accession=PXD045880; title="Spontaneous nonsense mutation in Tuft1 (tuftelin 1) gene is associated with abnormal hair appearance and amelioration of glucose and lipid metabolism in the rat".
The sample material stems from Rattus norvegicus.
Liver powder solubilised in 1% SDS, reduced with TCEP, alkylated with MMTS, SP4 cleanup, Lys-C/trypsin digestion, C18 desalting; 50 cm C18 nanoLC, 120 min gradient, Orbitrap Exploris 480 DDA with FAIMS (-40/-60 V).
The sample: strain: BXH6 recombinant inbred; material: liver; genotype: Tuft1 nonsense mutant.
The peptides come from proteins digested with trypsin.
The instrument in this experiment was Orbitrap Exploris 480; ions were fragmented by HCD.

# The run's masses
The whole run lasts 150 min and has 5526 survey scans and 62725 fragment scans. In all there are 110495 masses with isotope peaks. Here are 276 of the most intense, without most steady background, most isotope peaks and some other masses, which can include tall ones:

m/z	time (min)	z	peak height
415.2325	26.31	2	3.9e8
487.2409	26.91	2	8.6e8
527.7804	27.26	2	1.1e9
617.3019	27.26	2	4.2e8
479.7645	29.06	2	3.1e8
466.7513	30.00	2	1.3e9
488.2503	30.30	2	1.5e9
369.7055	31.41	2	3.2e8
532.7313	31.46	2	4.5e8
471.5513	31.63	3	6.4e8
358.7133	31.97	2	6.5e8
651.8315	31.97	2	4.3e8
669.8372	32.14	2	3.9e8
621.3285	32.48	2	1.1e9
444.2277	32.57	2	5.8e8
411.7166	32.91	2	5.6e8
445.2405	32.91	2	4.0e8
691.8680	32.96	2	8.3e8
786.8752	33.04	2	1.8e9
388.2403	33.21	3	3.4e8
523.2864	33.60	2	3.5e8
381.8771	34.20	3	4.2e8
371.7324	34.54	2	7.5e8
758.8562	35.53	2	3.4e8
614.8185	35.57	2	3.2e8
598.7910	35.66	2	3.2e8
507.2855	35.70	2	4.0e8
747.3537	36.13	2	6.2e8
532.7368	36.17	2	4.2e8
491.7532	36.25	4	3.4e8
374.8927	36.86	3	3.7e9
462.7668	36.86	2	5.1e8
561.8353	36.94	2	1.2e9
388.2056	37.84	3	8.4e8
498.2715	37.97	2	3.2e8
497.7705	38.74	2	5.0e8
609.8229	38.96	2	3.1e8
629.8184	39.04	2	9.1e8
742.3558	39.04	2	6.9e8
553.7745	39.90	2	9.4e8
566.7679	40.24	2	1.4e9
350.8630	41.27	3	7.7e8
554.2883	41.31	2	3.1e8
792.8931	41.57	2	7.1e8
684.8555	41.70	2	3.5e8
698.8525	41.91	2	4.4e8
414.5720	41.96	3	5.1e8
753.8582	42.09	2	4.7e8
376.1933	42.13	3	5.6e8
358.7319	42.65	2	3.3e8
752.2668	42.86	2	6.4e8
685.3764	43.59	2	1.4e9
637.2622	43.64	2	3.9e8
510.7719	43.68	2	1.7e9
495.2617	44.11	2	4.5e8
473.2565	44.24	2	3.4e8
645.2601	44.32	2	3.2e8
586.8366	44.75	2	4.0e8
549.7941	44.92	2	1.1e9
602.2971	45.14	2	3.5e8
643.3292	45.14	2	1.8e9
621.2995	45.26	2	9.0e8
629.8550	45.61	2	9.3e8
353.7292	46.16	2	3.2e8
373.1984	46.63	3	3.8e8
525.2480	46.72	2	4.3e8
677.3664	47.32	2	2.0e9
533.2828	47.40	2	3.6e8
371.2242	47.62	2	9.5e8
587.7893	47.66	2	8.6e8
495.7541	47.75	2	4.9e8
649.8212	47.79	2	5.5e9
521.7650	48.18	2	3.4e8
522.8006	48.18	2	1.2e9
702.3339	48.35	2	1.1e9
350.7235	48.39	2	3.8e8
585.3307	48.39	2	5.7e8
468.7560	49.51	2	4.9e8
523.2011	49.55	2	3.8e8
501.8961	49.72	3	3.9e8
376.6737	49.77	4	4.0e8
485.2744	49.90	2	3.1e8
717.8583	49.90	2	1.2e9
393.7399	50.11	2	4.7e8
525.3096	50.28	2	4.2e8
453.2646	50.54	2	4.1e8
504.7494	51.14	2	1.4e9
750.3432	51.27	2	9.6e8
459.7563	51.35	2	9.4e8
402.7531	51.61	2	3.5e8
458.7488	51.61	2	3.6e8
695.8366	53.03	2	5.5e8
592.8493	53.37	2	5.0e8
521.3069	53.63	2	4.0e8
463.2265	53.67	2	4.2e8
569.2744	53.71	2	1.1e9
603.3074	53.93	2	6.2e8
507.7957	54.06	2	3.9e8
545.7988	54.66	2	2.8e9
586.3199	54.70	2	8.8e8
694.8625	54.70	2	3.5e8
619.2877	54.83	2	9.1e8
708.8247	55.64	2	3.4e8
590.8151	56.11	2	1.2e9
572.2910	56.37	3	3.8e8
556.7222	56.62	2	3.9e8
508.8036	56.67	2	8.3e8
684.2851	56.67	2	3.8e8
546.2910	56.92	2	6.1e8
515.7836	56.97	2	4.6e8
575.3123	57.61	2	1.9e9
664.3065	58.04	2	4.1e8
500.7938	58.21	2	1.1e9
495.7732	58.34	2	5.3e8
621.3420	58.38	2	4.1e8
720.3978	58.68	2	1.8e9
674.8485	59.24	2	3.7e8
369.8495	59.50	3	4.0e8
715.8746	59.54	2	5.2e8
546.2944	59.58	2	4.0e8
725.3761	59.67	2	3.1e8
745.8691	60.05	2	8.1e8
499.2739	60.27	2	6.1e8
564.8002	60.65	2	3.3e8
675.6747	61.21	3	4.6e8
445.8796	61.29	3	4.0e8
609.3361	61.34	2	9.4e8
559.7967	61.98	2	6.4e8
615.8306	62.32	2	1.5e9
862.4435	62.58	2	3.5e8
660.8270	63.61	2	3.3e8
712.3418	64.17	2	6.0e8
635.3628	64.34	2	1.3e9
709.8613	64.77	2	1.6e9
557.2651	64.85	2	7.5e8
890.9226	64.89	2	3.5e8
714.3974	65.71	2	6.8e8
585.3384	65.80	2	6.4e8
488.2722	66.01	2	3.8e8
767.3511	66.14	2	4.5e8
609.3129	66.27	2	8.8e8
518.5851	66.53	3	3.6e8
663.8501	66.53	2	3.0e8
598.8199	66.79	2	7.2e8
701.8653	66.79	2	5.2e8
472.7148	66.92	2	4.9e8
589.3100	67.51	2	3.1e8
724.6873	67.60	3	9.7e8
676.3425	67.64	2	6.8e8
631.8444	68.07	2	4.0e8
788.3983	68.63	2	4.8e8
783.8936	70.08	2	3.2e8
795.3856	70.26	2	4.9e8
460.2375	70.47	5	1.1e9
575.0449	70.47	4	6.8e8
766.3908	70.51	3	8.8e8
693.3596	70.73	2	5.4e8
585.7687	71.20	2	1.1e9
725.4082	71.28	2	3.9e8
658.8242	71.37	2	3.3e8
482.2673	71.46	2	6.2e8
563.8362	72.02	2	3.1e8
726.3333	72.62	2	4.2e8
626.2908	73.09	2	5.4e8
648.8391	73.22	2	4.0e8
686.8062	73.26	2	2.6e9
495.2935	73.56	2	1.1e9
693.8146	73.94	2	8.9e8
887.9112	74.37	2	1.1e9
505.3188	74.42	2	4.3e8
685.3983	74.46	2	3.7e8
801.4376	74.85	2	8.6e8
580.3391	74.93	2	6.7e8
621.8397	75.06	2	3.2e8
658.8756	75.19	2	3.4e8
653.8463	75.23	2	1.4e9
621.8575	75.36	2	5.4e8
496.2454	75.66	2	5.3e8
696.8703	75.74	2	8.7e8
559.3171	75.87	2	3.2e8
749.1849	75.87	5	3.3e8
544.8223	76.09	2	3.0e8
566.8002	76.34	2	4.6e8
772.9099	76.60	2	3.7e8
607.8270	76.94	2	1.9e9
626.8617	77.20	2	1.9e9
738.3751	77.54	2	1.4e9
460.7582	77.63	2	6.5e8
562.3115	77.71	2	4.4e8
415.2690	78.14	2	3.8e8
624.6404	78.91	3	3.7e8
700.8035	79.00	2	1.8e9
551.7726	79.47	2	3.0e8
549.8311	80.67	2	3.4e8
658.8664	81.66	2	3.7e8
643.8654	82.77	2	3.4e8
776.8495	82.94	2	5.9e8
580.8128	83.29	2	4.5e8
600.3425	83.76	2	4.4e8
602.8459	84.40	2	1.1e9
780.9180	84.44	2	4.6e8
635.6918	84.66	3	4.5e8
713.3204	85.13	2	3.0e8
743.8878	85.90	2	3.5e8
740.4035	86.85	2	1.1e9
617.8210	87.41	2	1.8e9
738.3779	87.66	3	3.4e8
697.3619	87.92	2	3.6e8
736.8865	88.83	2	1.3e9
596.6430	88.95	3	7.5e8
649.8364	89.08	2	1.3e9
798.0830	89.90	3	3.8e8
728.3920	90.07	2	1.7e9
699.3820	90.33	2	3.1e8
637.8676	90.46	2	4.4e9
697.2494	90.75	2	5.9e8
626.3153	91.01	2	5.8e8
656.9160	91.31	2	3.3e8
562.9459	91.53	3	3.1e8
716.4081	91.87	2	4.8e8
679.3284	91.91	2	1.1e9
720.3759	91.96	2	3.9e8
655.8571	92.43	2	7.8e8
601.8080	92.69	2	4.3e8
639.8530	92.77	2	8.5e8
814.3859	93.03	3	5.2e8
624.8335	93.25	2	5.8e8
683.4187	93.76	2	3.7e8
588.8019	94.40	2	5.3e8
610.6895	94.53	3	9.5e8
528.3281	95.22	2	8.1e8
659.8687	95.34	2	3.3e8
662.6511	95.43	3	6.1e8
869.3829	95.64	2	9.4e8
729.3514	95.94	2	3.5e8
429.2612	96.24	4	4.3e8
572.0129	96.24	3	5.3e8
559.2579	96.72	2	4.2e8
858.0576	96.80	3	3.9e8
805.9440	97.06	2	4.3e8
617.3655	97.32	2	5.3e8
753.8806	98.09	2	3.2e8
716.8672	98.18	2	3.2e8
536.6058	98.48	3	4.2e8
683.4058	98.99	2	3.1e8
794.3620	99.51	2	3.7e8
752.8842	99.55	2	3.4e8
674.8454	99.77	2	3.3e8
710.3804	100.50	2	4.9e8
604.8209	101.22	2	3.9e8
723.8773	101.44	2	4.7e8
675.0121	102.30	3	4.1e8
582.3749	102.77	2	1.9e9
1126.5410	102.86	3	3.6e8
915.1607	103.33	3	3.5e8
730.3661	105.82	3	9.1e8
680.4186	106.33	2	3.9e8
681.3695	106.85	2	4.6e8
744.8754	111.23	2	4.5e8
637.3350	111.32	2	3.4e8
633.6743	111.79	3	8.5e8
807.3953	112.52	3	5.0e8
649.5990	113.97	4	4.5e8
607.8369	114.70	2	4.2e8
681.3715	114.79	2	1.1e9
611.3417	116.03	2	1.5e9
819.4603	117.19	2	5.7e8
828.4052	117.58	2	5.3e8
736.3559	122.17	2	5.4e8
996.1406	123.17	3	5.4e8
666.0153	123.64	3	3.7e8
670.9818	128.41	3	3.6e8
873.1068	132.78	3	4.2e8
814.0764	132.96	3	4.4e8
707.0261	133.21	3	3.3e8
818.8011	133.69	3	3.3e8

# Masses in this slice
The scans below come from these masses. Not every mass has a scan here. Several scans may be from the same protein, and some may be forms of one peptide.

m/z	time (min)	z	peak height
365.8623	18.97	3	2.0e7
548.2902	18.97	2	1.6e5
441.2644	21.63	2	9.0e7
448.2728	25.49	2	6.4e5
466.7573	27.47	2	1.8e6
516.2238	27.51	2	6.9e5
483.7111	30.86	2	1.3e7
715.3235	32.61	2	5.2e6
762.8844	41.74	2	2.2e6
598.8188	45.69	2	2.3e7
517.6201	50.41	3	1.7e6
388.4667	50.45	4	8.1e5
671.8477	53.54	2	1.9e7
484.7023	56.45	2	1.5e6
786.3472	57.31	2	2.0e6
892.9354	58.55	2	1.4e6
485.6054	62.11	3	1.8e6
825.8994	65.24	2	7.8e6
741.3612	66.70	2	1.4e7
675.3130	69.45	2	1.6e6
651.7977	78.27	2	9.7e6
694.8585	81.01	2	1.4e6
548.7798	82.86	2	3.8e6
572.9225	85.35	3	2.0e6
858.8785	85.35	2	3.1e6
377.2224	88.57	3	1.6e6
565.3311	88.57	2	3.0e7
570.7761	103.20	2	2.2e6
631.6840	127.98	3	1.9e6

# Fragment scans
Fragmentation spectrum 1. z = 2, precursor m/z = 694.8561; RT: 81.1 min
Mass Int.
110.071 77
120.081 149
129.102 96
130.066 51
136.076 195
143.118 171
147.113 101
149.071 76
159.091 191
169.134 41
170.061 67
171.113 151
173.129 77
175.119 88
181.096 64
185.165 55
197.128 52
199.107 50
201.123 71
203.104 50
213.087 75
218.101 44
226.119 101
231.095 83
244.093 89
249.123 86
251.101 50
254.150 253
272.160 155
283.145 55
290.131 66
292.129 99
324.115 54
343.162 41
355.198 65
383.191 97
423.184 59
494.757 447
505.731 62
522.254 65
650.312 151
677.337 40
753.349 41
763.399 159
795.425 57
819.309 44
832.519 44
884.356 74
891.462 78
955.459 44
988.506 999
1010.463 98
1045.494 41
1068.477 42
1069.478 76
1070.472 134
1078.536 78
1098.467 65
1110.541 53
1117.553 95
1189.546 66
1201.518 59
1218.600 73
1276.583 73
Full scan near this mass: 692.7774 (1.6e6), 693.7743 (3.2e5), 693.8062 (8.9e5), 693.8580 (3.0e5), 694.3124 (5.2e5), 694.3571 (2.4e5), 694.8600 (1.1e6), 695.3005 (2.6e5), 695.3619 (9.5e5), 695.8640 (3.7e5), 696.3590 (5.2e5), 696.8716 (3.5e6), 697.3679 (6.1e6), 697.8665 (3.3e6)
Fragment ions:
y1 175.119
y2 324.115
y3 423.184
y4 522.254
y5 650.312
y6 763.399
y7 891.462
y8 988.506
y8++ 494.757
y9 1117.553
y10 1218.600
b2 171.113
b3 272.160
b3-H2O 254.150
b4-H2O 383.191
a2 143.118
internal PQ 226.119
Interpretation: GLTEPQIQVVC(mmts)R (0.99)
Source protein: Serine/threonine-protein kinase 10 (Stk10, E9PTG8)

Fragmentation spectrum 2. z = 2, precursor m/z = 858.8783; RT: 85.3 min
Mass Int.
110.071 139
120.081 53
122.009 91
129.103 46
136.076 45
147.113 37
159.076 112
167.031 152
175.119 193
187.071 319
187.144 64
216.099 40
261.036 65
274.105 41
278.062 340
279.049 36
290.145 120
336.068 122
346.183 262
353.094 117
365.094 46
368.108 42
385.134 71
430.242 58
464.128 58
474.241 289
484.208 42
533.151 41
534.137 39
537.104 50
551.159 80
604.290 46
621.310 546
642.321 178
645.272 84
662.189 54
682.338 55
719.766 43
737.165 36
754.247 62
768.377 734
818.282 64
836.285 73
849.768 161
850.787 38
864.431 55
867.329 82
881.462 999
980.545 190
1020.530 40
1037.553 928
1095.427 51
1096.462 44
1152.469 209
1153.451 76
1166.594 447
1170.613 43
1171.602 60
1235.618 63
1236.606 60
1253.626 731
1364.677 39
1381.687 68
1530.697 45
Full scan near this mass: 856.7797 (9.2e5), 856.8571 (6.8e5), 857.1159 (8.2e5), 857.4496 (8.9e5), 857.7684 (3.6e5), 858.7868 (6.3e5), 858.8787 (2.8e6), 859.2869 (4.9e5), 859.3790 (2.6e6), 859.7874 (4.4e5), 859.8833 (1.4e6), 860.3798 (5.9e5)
Fragment ions:
y1 175.119
y3 346.183
y4 474.241
y5 621.310
y6 768.377
y7 881.462
y9 1037.553
y10 1166.594
y11 1253.626
y12 1381.687
b2 187.071
b3 336.068
b4 464.128
b5 551.159
b8 836.285
y7-NH3 864.431
y9-NH3 1020.530
y11-H2O 1235.618
y11-NH3 1236.606
y12-H2O++ 682.338
b5-H2O 533.151
b5-NH3 534.137
b6-H2O 662.189
b8-H2O 818.282
a2 159.076
internal QS 216.099
internal EC(mmts)-H2O 261.036
internal SEG 274.105
internal C(mmts)Q 278.062
internal EC(mmts) 279.049
internal C(mmts)QS 365.094
imm. F 120.081
Interpretation: GEC(mmts)QSEGVLFFQGNR (0.99)
Source protein: Hemopexin (Hpx, P20059)

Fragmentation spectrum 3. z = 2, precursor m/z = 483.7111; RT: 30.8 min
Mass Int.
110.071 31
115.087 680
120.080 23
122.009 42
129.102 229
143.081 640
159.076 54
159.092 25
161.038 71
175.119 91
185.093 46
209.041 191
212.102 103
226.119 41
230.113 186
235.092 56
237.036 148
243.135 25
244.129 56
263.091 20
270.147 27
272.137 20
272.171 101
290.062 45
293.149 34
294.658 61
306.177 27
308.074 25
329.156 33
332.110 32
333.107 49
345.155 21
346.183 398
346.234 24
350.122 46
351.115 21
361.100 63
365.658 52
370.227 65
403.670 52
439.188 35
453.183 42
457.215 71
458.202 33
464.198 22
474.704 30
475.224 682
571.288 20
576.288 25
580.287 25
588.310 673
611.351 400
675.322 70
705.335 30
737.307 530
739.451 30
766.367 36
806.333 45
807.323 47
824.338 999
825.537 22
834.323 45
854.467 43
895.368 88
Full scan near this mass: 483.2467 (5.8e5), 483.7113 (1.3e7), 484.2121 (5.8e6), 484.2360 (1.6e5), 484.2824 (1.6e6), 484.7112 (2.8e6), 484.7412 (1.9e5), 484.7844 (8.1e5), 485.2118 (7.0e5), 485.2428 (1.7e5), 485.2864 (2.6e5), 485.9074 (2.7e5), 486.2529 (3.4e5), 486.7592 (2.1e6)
Fragment ions:
y1 175.119
y3 346.183
y4 475.224
y5 588.310
y5++ 294.658
y6 737.307
y7 824.338
y8 895.368
b2 143.081
b3 230.113
y2-NH3 272.137
y3-NH3 329.156
y4-H2O 457.215
y4-NH3 458.202
y5-NH3 571.288
y7-H2O 806.333
y7-H2O++ 403.670
y8-H2O++ 439.188
b3-H2O 212.102
b4-H2O 361.100
a2 115.087
prec-H2O++ 474.704
internal AS 159.076
internal SC(mmts)-CO 209.041
internal SC(mmts) 237.036
internal LE 243.135
internal ASC(mmts)-H2O 290.062
internal ASC(mmts) 308.074
internal SC(mmts)L-H2O 332.110
internal SC(mmts)L 350.122
Interpretation: AASC(mmts)LEGNR (0.99)
Source protein: 6-phosphogluconolactonase (Pgls, P85971)

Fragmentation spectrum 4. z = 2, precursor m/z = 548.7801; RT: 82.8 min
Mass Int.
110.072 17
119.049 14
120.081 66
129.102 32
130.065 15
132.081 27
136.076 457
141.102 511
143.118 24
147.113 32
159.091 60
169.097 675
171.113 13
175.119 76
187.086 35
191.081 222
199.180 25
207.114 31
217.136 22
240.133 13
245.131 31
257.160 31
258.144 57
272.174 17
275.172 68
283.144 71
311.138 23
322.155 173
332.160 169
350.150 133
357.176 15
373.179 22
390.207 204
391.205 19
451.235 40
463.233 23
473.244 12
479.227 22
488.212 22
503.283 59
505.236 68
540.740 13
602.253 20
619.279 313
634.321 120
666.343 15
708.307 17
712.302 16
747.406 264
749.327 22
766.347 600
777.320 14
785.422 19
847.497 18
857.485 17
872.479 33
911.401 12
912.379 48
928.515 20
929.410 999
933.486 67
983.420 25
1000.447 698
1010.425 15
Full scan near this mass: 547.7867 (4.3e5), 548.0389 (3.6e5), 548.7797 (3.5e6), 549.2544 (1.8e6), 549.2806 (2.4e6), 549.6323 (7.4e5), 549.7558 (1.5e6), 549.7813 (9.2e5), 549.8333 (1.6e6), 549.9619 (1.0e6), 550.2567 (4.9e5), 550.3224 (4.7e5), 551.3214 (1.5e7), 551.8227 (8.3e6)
Fragment ions:
y1 147.113
y2 275.172
y4 503.283
y5 634.321
y6 747.406
y7 933.486
b2 350.150
b3 463.233
y1-H2O 129.102
y2-H2O 257.160
y2-NH3 258.144
a2 322.155
internal LDQ 357.176
internal LMLD 473.244
imm. Y 136.076
imm. W 159.091
Interpretation: YWLMLDQK (0.99)
Source protein: Prostaglandin E synthase 2 (Ptges2, D4AE56)

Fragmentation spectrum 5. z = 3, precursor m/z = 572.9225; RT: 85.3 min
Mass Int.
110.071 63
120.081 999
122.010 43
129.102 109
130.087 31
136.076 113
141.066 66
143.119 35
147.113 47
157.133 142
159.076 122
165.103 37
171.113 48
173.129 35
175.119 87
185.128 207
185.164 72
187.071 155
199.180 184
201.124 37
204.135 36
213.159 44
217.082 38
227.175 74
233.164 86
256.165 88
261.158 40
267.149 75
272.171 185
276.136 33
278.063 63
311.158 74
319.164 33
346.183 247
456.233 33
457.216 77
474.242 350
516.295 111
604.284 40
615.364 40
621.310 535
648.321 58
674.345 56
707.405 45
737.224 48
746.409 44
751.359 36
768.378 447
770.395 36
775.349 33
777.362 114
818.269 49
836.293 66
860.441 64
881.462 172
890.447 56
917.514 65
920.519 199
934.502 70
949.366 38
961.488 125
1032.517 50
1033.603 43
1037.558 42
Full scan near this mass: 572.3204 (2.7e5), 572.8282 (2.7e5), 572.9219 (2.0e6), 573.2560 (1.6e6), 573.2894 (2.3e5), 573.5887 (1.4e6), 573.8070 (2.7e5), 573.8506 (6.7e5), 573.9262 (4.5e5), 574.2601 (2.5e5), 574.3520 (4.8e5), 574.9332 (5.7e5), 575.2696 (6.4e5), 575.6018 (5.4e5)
The same neutral mass as scan 2, at another charge and at about the same time. Shared peaks include scan 2's b8, y1, y3, y4, y5, y6, y7 and y9.
Fragment ions:
y1 175.119
y3 346.183
y4 474.242
y5 621.310
y5++ 311.158
y6 768.378
y7 881.462
y9 1037.558
b2 187.071
b7 737.224
b8 836.293
b9 949.366
y4-H2O 456.233
y4-NH3 457.216
y5-NH3 604.284
y6-NH3 751.359
a2 159.076
internal VL-CO 185.164
internal VL 213.159
internal SE 217.082
internal LF-CO 233.164
internal LF 261.158
internal FQ 276.136
internal C(mmts)Q 278.063
imm. F 120.081
Interpretation: GEC(mmts)QSEGVLFFQGNR (0.99)
Source protein: Hemopexin (Hpx, P20059)

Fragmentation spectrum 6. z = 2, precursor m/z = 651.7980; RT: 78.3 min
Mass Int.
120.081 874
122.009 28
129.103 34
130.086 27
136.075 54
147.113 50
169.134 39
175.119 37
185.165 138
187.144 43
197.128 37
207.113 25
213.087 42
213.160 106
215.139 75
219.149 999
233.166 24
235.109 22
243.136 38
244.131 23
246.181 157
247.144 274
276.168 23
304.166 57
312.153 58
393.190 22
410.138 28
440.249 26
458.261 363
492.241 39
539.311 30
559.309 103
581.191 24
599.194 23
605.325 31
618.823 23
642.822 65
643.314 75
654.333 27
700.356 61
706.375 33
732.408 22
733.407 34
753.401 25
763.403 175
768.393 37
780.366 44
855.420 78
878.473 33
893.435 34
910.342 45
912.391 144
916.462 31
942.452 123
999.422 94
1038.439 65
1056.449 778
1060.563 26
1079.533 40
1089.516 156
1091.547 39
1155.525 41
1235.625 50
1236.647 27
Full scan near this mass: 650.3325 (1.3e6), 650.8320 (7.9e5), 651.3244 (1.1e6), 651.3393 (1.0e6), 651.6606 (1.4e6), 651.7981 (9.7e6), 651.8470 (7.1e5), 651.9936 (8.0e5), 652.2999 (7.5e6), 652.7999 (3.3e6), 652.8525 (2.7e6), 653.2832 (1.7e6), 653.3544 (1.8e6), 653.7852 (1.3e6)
Fragment ions:
y1 147.113
y2 246.181
y4 458.261
y5 559.309
y6 706.375
y7 763.403
y8 912.391
y9 999.422
y10 1056.449
y11 1155.525
b2 247.144
b3 304.166
y1-H2O 129.103
y1-NH3 130.086
y4-H2O 440.249
y10-H2O 1038.439
a2 219.149
a3 276.168
internal PD 213.087
internal VGS 244.131
internal PDV 312.153
imm. F 120.081
Interpretation: FVGSC(mmts)GFTPDVK (0.99)
Source protein: Transducin beta-like protein 2 (Tbl2, A6J0E6)
Another precursor seems to contribute: VLFSSYLSETR (2+, m/z 651.34): y1 175.119, b2 213.160, y4 492.241, y5 605.325, y6 768.393, y7 855.420, y8 942.452, y9 1089.516

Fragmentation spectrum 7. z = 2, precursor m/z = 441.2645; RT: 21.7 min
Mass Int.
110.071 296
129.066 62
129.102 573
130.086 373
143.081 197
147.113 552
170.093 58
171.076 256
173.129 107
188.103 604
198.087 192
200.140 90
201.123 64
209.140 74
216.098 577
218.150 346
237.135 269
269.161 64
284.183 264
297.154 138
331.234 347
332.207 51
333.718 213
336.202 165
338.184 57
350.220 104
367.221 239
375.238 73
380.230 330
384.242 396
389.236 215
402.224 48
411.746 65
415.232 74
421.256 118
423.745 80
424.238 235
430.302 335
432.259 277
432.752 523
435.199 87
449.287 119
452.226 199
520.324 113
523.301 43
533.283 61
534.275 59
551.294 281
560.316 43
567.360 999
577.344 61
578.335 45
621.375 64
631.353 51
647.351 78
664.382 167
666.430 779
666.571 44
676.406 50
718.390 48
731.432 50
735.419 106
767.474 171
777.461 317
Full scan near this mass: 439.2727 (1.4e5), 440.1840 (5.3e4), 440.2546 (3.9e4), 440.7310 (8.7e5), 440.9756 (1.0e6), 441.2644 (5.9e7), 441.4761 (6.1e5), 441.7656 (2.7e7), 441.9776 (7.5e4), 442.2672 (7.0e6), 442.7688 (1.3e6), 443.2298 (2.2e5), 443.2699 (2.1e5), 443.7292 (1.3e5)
Fragment ions:
y1 147.113
y2 218.150
y3 331.234
y4 430.302
y5 567.360
y5++ 284.183
y6 666.430
y6++ 333.718
y7 767.474
y7++ 384.242
b2 216.098
b4 452.226
b5 551.294
b6 664.382
b7 735.419
y1-H2O 129.102
y1-NH3 130.086
y2-H2O 200.140
y2-NH3 201.123
y7-H2O++ 375.238
b2-H2O 198.087
b3-H2O 297.154
b4-NH3 435.199
b5-H2O 533.283
b6-NH3 647.351
b7-NH3 718.390
a2 188.103
a5 523.301
prec-H2O++ 432.259
prec-NH3++ 432.752
internal VH-CO 209.140
internal VH 237.135
internal VHV 336.202
internal TVH 338.184
internal HVL 350.220
internal HVLA 421.256
internal VHVL 449.287
imm. H 110.071
Interpretation: NTVHVLAK (0.99)
Source protein: Uricase (Uox, P09118)

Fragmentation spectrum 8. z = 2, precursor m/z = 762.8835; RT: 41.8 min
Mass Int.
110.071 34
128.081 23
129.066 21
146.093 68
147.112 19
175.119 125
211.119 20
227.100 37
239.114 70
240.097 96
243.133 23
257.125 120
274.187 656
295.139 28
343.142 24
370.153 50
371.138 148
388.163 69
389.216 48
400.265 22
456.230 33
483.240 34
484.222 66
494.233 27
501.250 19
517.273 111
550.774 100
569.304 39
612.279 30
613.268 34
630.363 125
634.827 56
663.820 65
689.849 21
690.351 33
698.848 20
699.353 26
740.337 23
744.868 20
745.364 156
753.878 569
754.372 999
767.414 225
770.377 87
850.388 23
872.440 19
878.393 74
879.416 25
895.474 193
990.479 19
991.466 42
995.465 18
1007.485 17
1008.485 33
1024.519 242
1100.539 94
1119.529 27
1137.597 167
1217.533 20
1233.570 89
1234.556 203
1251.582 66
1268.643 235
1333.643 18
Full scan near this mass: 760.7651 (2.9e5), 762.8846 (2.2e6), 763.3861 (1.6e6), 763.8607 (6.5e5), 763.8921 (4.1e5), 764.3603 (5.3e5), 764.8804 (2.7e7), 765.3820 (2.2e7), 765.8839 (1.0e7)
Fragment ions:
y1 175.119
y2 274.187
y3 389.216
y4 517.273
y5 630.363
y6 767.414
y7 895.474
y8 1024.519
y9 1137.597
y9++ 569.304
y10 1268.643
y10++ 634.827
y11++ 698.848
b2 257.125
b3 388.163
b4 501.250
b8 1008.485
b10 1251.582
y8-NH3 1007.485
y11-H2O++ 689.849
b2-H2O 239.114
b2-NH3 240.097
b3-H2O 370.153
b3-NH3 371.138
b4-H2O 483.240
b4-NH3 484.222
b5-H2O 612.279
b5-NH3 613.268
b6-H2O 740.337
b7-NH3 878.393
b8-H2O 990.479
b8-NH3 991.466
b9-NH3 1119.529
b10-H2O 1233.570
b10-NH3 1234.556
prec-H2O++ 753.878
prec-NH3++ 754.372
internal LE 243.133
internal HLQD 494.233
imm. H 110.071
y11-H2O++ isotope 690.351
y11++ isotope 699.353
Interpretation: QQMLEQHLQDVR (0.99)
Source protein: Signal transducer and activator of transcription 3 (Stat3, P52631)

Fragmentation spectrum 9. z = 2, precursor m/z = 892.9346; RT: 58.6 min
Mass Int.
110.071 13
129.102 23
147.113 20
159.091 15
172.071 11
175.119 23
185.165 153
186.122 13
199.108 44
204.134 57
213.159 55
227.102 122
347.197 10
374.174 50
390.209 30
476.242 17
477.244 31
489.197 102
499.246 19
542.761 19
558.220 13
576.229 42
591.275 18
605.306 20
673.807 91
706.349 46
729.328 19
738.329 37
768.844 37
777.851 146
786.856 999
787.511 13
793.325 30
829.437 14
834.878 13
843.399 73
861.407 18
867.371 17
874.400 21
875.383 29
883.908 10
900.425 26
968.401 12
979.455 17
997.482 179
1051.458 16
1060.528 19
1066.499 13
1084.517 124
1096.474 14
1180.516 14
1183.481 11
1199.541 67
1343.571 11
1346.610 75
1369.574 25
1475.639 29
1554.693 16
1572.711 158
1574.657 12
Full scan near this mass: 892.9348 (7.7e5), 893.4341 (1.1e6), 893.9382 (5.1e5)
Fragment ions:
y1 147.113
y2 204.134
y3 390.209
y4 477.244
y5 605.306
y6 706.349
y8 900.425
y9 997.482
y9++ 499.246
y10 1084.517
y10++ 542.761
y11 1199.541
y12 1346.610
y12++ 673.807
y13 1475.639
y13++ 738.329
y14 1572.711
y14++ 786.856
b2 213.159
y1-H2O 129.102
y2-H2O 186.122
y10-H2O 1066.499
y13-H2O++ 729.328
y14-H2O 1554.693
y14-H2O++ 777.851
y15-NH3++ 834.878
a2 185.165
internal PE-CO 199.108
internal PE 227.102
internal PEFD 489.197
internal PEFDS 576.229
imm. H 110.071
imm. W 159.091
Interpretation: VIPEFDSPGHTQSWGK (0.99)
Source protein: Beta-hexosaminidase subunit beta (Hexb, Q6AXR4)

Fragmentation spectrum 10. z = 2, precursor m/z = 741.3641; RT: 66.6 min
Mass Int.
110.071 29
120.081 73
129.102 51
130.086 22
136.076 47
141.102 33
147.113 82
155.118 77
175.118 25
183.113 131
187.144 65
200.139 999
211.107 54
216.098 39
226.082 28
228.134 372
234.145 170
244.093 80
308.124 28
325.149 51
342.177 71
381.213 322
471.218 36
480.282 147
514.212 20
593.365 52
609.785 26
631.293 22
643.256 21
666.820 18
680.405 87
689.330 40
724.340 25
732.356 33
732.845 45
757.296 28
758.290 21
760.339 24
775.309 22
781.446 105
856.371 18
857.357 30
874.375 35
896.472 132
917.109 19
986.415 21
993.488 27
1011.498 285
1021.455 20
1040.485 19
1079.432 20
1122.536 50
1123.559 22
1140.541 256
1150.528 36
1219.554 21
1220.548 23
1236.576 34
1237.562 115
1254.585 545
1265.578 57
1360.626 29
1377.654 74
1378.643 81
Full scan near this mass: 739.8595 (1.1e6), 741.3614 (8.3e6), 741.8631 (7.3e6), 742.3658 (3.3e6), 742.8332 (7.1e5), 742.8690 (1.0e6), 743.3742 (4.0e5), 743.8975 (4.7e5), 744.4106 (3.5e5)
Fragment ions:
y1 147.113
y2 234.145
y3 381.213
y4 480.282
y5 593.365
y7 781.446
y8 896.472
y9 1011.498
y10 1140.541
y11 1254.585
b2 228.134
b3 342.177
b4 471.218
y1-H2O 129.102
y1-NH3 130.086
y9-H2O 993.488
y10-H2O 1122.536
y11-H2O 1236.576
y11-NH3 1237.562
b2-NH3 211.107
b3-NH3 325.149
a2 200.139
prec-H2O++ 732.356
prec-NH3++ 732.845
internal NE-CO 216.098
internal NE-H2O 226.082
internal NE 244.093
imm. F 120.081
Interpretation: NLNEDDTSLVFSK (0.99)
Source protein: Neurolysin, mitochondrial (Nln, P42676)

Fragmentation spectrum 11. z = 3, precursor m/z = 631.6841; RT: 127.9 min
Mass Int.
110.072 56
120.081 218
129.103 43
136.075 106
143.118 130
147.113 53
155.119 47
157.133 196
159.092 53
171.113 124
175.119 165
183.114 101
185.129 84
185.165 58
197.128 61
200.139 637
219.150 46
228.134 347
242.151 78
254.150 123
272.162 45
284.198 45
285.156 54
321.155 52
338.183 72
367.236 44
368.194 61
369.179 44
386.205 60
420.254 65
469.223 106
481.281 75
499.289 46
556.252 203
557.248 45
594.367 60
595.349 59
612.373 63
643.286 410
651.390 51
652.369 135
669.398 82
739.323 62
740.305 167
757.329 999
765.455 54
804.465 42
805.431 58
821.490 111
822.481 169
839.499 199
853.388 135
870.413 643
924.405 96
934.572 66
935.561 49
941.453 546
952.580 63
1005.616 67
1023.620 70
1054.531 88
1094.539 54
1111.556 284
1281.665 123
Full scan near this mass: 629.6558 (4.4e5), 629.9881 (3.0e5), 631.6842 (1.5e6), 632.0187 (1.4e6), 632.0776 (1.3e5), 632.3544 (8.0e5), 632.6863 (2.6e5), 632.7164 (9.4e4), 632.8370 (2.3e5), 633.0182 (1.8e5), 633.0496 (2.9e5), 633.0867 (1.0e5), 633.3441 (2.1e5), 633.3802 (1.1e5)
Fragment ions:
y1 175.119
y2 338.183
y3 469.223
y4 556.252
y5 643.286
y6 757.329
y7 870.413
y8 941.453
y9 1054.531
y10 1111.556
y12 1281.665
b2 228.134
b3 285.156
b4 386.205
b5 499.289
b6 612.373
b7 669.398
b9 839.499
b10 952.580
b11 1023.620
y2-NH3 321.155
y6-H2O 739.323
y6-NH3 740.305
y7-NH3 853.388
y10-NH3 1094.539
b4-H2O 368.194
b4-NH3 369.179
b5-H2O 481.281
b6-H2O 594.367
b6-NH3 595.349
b7-NH3 652.369
b8-NH3 765.455
b9-H2O 821.490
b9-NH3 822.481
b10-H2O 934.572
b10-NH3 935.561
b11-H2O 1005.616
a2 200.139
internal LG-CO 143.118
internal LA-CO 157.133
internal LG 171.113
internal LA 185.129
internal GLA 242.151
internal LGT-H2O 254.150
internal LGT 272.162
internal LLG 284.198
imm. Y 136.075
Interpretation: NLGTLLGLGLALNSSMYR (0.99)
Source protein: Amine oxidase (Q7TP38)

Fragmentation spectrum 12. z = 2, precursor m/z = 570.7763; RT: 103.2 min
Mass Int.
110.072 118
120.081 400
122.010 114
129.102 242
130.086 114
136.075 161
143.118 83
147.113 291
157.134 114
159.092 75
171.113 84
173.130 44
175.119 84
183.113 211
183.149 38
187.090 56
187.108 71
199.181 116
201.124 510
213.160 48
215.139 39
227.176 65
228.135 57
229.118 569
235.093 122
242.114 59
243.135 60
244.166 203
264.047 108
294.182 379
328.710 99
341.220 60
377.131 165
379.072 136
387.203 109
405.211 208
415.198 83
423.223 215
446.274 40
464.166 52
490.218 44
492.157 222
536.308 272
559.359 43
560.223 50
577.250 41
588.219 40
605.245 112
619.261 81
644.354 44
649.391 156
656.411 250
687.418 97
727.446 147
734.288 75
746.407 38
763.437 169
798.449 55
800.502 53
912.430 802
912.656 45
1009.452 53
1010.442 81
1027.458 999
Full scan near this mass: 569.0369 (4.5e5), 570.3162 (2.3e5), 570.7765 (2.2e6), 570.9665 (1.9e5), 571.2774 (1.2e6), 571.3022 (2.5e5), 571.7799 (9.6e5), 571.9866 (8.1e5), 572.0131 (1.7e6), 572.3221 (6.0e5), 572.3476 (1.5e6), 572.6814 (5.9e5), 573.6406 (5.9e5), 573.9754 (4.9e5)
Fragment ions:
y1 147.113
y2 294.182
y3 423.223
y4 536.308
y5 649.391
y6 763.437
y7 912.430
y8 1027.458
b2 229.118
b4 492.157
b5 605.245
y1-H2O 129.102
y1-NH3 130.086
y3-H2O 405.211
y6-NH3 746.407
y8-H2O 1009.452
b5-NH3 588.219
a2 201.124
a4 464.166
a5 577.250
internal LL-CO 199.181
internal LE-CO 215.139
internal LL 227.176
internal NL 228.135
internal LE 243.135
internal C(mmts)N 264.047
internal NLL 341.220
internal C(mmts)NL 377.131
internal DC(mmts)N 379.072
internal C(mmts)NLL 490.218
imm. F 120.081
Interpretation: IDC(mmts)NLLEFK (0.99)
Source protein: V-type proton ATPase subunit C 1 (Atp6v1c1, Q5FVI6)

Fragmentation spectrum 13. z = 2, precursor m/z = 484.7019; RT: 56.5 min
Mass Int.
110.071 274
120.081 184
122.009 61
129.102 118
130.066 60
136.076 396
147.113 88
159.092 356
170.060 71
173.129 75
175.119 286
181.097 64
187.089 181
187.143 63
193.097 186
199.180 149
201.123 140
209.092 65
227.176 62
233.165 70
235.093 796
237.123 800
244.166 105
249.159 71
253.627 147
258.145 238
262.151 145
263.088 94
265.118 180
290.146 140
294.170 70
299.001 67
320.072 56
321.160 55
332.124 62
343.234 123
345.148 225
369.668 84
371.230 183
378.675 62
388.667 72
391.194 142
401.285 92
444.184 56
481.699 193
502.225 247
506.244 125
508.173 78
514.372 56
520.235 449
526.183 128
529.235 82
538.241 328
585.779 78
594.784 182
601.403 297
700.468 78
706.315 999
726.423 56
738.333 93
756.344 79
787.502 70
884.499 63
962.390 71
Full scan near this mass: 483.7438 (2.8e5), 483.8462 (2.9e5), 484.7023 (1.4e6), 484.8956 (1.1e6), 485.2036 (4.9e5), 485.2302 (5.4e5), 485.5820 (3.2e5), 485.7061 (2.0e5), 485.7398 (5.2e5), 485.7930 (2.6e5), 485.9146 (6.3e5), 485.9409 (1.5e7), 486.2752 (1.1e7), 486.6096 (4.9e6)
Fragment ions:
y1 175.119
y2 262.151
y3 391.194
y4 520.235
y5 706.315
b2 263.088
y4-H2O 502.225
y5-NH3++ 345.148
a1 122.009
a2 235.093
imm. W 159.092
Interpretation: C(mmts)LWEESR (0.95)
Source protein: Signal transducer and activator of transcription 3 (Stat3, P52631)

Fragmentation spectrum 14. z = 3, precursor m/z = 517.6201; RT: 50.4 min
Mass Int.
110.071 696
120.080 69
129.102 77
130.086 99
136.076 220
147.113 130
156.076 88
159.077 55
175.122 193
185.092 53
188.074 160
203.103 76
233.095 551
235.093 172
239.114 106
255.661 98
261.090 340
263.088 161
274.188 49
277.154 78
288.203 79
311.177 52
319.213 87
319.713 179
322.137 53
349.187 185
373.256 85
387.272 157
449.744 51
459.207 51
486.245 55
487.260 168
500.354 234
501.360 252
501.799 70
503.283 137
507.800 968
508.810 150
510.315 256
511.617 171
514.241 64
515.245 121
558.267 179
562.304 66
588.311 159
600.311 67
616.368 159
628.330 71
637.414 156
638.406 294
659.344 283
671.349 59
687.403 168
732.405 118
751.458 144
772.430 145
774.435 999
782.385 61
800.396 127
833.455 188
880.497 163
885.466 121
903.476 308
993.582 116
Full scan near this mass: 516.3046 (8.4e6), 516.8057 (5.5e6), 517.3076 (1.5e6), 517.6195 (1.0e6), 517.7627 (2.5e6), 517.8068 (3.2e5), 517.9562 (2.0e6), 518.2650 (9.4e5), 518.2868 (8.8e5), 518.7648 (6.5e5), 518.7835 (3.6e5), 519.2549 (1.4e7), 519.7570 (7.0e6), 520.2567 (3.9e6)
Fragment ions:
y1 175.122
y2 274.188
y3 373.256
y4 510.315
y4++ 255.661
y6 751.458
y7 880.497
y8 993.582
b2 239.114
b5 558.267
b6 671.349
b7 800.396
y5-NH3++ 311.177
b7-H2O 782.385
prec-H2O+++ 511.617
internal TGY 322.137
imm. H 110.071
imm. Y 136.076
Interpretation: HTGYVIELQHVVR (0.99)
Source protein: Glutamine--tRNA ligase (Qars1, Q66H61)
Another precursor seems to contribute: C(mmts)LIATGGTPR (2+, m/z 517.76): b2 263.088, y5 487.260, y6 588.311, y7 659.344, y8 772.430

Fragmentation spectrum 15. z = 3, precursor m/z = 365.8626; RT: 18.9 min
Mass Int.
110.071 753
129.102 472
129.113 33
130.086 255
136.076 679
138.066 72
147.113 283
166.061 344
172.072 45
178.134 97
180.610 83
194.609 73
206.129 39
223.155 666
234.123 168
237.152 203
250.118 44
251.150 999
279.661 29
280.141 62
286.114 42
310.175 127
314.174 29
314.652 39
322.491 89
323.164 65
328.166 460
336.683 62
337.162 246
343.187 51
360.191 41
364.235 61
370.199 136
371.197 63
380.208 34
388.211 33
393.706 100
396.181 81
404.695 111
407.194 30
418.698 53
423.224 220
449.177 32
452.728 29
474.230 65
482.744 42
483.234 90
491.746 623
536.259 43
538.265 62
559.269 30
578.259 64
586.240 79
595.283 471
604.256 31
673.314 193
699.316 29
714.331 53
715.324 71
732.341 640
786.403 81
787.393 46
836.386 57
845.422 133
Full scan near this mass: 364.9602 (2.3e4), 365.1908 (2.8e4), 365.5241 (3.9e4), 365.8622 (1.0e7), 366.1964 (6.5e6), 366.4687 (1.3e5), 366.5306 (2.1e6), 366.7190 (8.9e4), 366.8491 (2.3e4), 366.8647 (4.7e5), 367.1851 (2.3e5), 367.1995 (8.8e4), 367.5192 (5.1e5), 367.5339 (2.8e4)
Fragment ions:
y1 147.113
y2 310.175
y4 538.265
y5 595.283
y6 732.341
y7 845.422
y8++ 491.746
b2 251.150
b3 364.235
b5++ 279.661
b6++ 336.683
b7 786.403
b7++ 393.706
y1-H2O 129.102
y1-NH3 130.086
y3-NH3 407.194
y5-NH3 578.259
y6-NH3 715.324
y8-NH3++ 483.234
b6-NH3++ 328.166
a2 223.155
internal GN 172.072
internal GNN 286.114
internal HLH 388.211
internal GNNY 449.177
imm. H 110.071
imm. Y 136.076
Interpretation: IHLHGNNYK (0.99)
Source protein: Alpha-tocopherol transfer protein (Ttpa, P41034)

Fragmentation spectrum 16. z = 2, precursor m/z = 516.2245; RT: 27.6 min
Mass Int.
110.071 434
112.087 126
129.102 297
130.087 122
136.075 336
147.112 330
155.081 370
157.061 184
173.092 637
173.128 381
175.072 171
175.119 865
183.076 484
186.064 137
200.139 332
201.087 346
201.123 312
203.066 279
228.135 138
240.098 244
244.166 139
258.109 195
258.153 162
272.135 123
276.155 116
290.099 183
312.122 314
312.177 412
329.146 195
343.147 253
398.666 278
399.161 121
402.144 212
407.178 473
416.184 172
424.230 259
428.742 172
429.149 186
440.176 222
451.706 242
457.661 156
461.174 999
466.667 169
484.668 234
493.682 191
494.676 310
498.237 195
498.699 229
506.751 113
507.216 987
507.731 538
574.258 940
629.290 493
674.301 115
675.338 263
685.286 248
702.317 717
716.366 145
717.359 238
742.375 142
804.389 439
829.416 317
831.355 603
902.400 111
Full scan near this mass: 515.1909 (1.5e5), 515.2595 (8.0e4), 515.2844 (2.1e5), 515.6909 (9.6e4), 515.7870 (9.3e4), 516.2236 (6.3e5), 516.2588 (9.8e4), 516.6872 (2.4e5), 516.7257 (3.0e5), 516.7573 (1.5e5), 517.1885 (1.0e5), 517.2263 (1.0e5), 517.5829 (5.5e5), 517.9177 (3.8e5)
Fragment ions:
y1 175.119
y2 312.177
y3 461.174
y4 574.258
y5 702.317
y6 831.355
y6++ 416.184
y7 902.400
y7++ 451.706
b2 201.087
y5-NH3 685.286
y5-NH3++ 343.147
y6-H2O++ 407.178
b2-H2O 183.076
b3-H2O 312.122
b4-H2O 440.176
a2 173.092
prec-H2O++ 507.216
internal EQ-H2O 240.098
internal EQ 258.109
internal AEQ 329.146
imm. H 110.071
imm. R-NH3 112.087
Interpretation: EAEQLC(mmts)HR (0.99)
Source protein: DEP domain containing MTOR-interacting protein (Deptor, F1M8Y4)

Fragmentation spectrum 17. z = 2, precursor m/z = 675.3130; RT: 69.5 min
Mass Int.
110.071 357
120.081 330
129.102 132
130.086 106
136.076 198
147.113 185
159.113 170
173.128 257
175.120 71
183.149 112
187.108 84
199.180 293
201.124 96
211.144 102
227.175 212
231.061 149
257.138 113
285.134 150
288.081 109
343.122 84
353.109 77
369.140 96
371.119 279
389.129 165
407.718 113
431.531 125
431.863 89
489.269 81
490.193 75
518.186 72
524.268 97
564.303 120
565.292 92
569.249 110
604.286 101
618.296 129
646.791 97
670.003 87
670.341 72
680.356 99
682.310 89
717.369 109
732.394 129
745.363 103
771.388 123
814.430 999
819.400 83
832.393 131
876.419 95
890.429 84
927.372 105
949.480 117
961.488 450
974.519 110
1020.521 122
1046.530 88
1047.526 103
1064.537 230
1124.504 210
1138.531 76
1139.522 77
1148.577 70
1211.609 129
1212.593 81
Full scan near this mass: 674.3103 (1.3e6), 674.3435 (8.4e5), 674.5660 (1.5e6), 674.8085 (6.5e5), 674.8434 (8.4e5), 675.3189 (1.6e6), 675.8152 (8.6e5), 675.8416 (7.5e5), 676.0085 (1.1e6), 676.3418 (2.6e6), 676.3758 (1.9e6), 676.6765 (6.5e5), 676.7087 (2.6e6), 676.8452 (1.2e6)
Fragment ions:
y1 147.113
y4 489.269
y5 604.286
y6 717.369
y7 814.430
y7++ 407.718
y8 961.488
b2 231.061
b3 288.081
b4 389.129
y1-H2O 129.102
y1-NH3 130.086
b4-H2O 371.119
b5-H2O 518.186
imm. F 120.081
Interpretation: DDGTFPLDNEVK (0.99)
Source protein: DEP domain containing MTOR-interacting protein (Deptor, F1M8Y4)

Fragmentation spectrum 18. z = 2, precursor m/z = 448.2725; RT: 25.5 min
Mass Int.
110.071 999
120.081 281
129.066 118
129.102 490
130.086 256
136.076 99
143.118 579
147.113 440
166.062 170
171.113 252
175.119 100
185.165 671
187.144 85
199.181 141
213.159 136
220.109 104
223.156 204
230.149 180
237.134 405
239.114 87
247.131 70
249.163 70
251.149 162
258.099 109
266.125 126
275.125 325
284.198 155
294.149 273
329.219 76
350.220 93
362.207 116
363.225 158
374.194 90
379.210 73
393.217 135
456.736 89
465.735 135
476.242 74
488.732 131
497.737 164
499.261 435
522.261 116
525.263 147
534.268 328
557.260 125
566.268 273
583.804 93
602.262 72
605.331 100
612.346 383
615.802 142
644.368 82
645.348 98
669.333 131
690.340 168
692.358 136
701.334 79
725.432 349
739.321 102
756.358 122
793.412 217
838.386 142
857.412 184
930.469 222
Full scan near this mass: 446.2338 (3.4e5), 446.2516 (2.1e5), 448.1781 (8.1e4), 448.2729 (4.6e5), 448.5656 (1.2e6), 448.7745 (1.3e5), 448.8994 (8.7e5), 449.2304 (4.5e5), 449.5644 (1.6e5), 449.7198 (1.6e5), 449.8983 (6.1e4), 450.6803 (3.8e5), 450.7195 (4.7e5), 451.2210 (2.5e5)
Fragment ions:
y1 147.113
y3 362.207
y4 499.261
y5 612.346
y6 725.432
y6++ 363.225
b2 171.113
b3 284.198
y1-H2O 129.102
y1-NH3 130.086
a2 143.118
internal IHQ 379.210
imm. H 110.071
Interpretation: GLLIHQSK (0.98)
Source protein: phosphatidate phosphatase (Lpin1, A6HAS6)

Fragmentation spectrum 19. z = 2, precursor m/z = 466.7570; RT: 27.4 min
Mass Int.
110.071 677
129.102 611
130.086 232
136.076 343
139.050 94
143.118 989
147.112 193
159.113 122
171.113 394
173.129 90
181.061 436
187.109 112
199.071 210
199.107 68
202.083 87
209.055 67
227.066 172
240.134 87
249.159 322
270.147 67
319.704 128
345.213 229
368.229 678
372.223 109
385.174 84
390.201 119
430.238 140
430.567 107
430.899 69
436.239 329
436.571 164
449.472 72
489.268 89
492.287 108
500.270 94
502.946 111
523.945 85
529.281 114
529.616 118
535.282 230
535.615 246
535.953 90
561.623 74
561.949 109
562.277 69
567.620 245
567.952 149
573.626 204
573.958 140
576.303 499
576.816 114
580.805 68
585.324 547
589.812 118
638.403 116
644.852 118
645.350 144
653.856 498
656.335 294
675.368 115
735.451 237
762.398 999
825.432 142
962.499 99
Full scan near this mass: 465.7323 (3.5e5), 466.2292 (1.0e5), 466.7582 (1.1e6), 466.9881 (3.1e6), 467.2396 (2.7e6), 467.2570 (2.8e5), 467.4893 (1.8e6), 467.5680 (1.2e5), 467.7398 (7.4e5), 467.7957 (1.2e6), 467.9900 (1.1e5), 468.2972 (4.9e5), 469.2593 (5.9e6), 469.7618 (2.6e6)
Fragment ions:
y1 147.112
y3 390.201
y4 489.268
y5 576.303
y6 675.368
y7 762.398
b2 171.113
y1-H2O 129.102
y1-NH3 130.086
b3-H2O 240.134
a2 143.118
Interpretation: AVSVSVQDK (0.99)
Source protein: RGD1562502 protein (RGD1562502, B2RYV5)

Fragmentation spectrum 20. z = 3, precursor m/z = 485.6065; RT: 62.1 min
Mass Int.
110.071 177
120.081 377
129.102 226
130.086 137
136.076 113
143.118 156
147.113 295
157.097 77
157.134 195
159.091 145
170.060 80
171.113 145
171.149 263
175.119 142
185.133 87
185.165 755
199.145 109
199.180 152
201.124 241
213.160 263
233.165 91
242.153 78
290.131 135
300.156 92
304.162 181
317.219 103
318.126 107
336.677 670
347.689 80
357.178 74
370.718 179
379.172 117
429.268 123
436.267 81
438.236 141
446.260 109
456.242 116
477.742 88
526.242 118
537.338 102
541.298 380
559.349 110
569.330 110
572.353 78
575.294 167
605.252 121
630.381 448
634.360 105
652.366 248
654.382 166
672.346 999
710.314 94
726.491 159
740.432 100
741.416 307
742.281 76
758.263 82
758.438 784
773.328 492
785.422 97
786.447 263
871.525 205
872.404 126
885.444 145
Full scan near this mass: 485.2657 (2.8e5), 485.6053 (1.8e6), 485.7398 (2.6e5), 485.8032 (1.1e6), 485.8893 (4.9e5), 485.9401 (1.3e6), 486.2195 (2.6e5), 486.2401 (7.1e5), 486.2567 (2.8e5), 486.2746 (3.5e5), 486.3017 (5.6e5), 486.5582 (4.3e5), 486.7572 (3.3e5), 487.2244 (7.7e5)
Fragment ions:
y1 147.113
y5 575.294
y6 672.346
y6++ 336.677
b4 357.178
b5 456.242
b6 569.330
y1-H2O 129.102
y1-NH3 130.086
b5-H2O 438.236
b7-H2O 652.366
a2 157.097
internal PGSH 379.172
internal PGSHF 526.242
imm. H 110.071
imm. F 120.081
Interpretation: SPATVLTIPGSHFK (0.99)
Source protein: Interleukin-6 receptor subunit beta (Il6st, P40190)
Another precursor seems to contribute: VLQALEGLK (2+, m/z 485.80): b2 213.160, y3 317.219, y4 446.260, y6 630.381, b6 654.382, y7 758.438, y8 871.525

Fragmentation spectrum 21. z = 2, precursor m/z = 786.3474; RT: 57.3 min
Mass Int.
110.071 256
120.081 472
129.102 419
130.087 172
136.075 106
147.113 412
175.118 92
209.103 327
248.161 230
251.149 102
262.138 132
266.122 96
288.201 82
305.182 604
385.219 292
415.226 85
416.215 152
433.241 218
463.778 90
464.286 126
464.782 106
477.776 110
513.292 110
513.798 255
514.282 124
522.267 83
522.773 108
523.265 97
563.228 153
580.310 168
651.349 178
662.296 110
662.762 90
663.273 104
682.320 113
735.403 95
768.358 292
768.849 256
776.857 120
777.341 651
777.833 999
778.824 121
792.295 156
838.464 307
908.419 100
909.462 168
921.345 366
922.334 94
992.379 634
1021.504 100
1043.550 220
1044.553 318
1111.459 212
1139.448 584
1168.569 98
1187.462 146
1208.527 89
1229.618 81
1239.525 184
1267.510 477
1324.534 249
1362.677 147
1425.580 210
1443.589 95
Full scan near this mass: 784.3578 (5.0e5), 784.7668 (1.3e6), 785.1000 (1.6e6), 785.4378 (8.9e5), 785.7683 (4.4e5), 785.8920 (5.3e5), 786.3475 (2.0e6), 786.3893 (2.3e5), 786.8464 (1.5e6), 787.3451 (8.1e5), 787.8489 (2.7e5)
Fragment ions:
y1 147.113
y2 248.161
y3 305.182
y4 433.241
y5 580.310
y6 651.349
y10 1187.462
b3 385.219
b6 792.295
b7 921.345
b8 992.379
b9 1139.448
b10 1267.510
b11 1324.534
b11++ 662.762
b12 1425.580
y1-H2O 129.102
y1-NH3 130.087
y4-H2O 415.226
y4-NH3 416.215
a9 1111.459
prec-H2O++ 777.341
prec-NH3++ 777.833
imm. F 120.081
Interpretation: RLDEC(mmts)EEAFQGTK (0.99)
Source protein: Amine oxidase (Q7TP38)

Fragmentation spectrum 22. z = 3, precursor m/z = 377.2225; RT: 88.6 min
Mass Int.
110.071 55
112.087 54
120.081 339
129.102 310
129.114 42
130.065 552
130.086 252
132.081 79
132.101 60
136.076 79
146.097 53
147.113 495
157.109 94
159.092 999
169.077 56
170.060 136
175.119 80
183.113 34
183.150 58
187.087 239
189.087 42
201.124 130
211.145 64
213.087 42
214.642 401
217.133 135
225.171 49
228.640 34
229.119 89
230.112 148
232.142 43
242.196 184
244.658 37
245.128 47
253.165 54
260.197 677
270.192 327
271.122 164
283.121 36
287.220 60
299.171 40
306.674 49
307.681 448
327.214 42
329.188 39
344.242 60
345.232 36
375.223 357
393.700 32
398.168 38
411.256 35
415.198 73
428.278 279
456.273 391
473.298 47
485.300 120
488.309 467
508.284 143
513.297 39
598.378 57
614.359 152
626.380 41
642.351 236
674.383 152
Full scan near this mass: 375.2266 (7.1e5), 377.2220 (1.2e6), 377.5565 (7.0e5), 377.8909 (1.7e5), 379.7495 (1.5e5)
Fragment ions:
y1 147.113
y2 260.197
y3 375.223
y4 488.309
y4++ 244.658
y5 674.383
b2 270.192
b3 456.273
b3++ 228.640
b4 642.351
y1-H2O 129.102
y1-NH3 130.086
y5-NH3++ 329.188
b2-NH3 253.165
a1 129.114
a2 242.196
a3 428.278
a4 614.359
internal LD-CO 201.124
internal LD 229.119
internal WLD 415.198
imm. R-NH3 112.087
imm. W 159.092
Interpretation: RLWWLDLK (0.99)
Source protein: Hemopexin (Hpx, P20059)

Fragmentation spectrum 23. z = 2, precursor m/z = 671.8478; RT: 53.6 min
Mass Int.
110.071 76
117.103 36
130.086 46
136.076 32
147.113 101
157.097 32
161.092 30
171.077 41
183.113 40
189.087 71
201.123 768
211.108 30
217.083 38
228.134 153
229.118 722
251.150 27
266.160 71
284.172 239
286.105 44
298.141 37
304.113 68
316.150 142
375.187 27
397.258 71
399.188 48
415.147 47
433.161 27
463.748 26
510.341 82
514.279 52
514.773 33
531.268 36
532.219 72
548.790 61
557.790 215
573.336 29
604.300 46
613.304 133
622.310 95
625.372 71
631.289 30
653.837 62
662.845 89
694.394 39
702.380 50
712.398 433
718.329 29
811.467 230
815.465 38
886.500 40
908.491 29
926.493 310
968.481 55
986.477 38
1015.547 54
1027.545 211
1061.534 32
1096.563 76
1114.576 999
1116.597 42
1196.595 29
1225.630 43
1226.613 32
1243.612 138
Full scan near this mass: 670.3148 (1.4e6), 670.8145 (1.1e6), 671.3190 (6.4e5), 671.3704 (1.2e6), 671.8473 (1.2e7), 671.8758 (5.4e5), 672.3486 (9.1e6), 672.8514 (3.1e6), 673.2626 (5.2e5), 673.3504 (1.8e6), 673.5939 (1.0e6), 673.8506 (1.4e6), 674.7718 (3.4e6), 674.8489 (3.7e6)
Fragment ions:
y1 147.113
y2 284.172
y3 397.258
y4 510.341
y5 625.372
y6 712.398
y7 811.467
y8 926.493
y8++ 463.748
y9 1027.545
y9++ 514.279
y10 1114.576
y10++ 557.790
y11 1243.612
y11++ 622.310
b2 229.118
b3 316.150
b5 532.219
b6 631.289
b7 718.329
b11 1196.595
y1-NH3 130.086
y2-H2O 266.160
y6-H2O 694.394
y8-H2O 908.491
y10-H2O 1096.563
y10-H2O++ 548.790
y11-H2O 1225.630
y11-NH3 1226.613
y11-H2O++ 613.304
b2-H2O 211.108
b3-H2O 298.141
b4-H2O 399.188
a2 201.123
prec-H2O++ 662.845
internal ST-CO 161.092
internal ST-H2O 171.077
internal ST 189.087
internal ES 217.083
internal LH 251.150
internal STD-H2O 286.105
internal STD 304.113
imm. H 110.071
Interpretation: VESTDVSDLLHK (0.99)
Source protein: Proteasome subunit beta type-8 (Psmb8, P28064)
Another precursor seems to contribute: VQVEAIEGGALQK (2+, m/z 671.37): b2 228.134, y6 573.336, y7 702.380, y8 815.465, y9 886.500, y10 1015.547

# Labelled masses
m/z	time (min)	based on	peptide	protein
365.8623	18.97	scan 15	IHLHGNNYK	Ttpa
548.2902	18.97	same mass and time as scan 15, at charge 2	IHLHGNNYK	Ttpa
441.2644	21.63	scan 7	NTVHVLAK	Uox
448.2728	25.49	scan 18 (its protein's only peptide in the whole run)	GLLIHQSK	Lpin1 (rests on one peptide)
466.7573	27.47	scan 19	AVSVSVQDK	RGD1562502 protein (B2RYV5)
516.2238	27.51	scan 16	EAEQLC(mmts)HR	Deptor
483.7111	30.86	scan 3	AASC(mmts)LEGNR	Pgls
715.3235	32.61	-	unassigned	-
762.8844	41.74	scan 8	QQMLEQHLQDVR	Stat3
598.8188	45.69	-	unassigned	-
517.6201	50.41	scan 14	HTGYVIELQHVVR	Qars1
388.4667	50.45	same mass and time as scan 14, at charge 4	HTGYVIELQHVVR	Qars1
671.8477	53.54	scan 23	VESTDVSDLLHK	Psmb8
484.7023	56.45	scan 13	C(mmts)LWEESR	Stat3
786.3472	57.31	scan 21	RLDEC(mmts)EEAFQGTK	Amine oxidase (Q7TP38)
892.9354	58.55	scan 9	VIPEFDSPGHTQSWGK	Hexb
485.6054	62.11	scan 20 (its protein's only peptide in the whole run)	SPATVLTIPGSHFK	Il6st (rests on one peptide)
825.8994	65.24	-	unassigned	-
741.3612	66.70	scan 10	NLNEDDTSLVFSK	Nln
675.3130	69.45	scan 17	DDGTFPLDNEVK	Deptor
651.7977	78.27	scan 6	FVGSC(mmts)GFTPDVK	Tbl2
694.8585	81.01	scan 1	GLTEPQIQVVC(mmts)R	Stk10
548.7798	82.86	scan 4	YWLMLDQK	Ptges2
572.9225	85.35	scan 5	GEC(mmts)QSEGVLFFQGNR	Hpx
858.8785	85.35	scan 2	GEC(mmts)QSEGVLFFQGNR	Hpx
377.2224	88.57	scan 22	RLWWLDLK	Hpx
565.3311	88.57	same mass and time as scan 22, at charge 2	RLWWLDLK	Hpx
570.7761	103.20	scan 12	IDC(mmts)NLLEFK	Atp6v1c1
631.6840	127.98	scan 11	NLGTLLGLGLALNSSMYR	Amine oxidase (Q7TP38)

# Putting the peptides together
- Scans 2, 5 and 22: 2 peptides of Hemopexin (Hpx, P20059). These scans cover residues 151-165 and 377-384 of its 460 residues.
- Scans 8 and 13: 2 peptides of Signal transducer and activator of transcription 3 (Stat3, P52631). These scans cover residues 108-114 and 141-152 of its 770 residues.
- Scans 11 and 21: 2 peptides of Amine oxidase (Q7TP38). These scans cover residues 90-102 and 1476-1493 of its 1640 residues.
- Scans 16 and 17: 2 peptides of DEP domain containing MTOR-interacting protein (Deptor, F1M8Y4). These scans cover residues 120-131 and 185-192 of its 426 residues.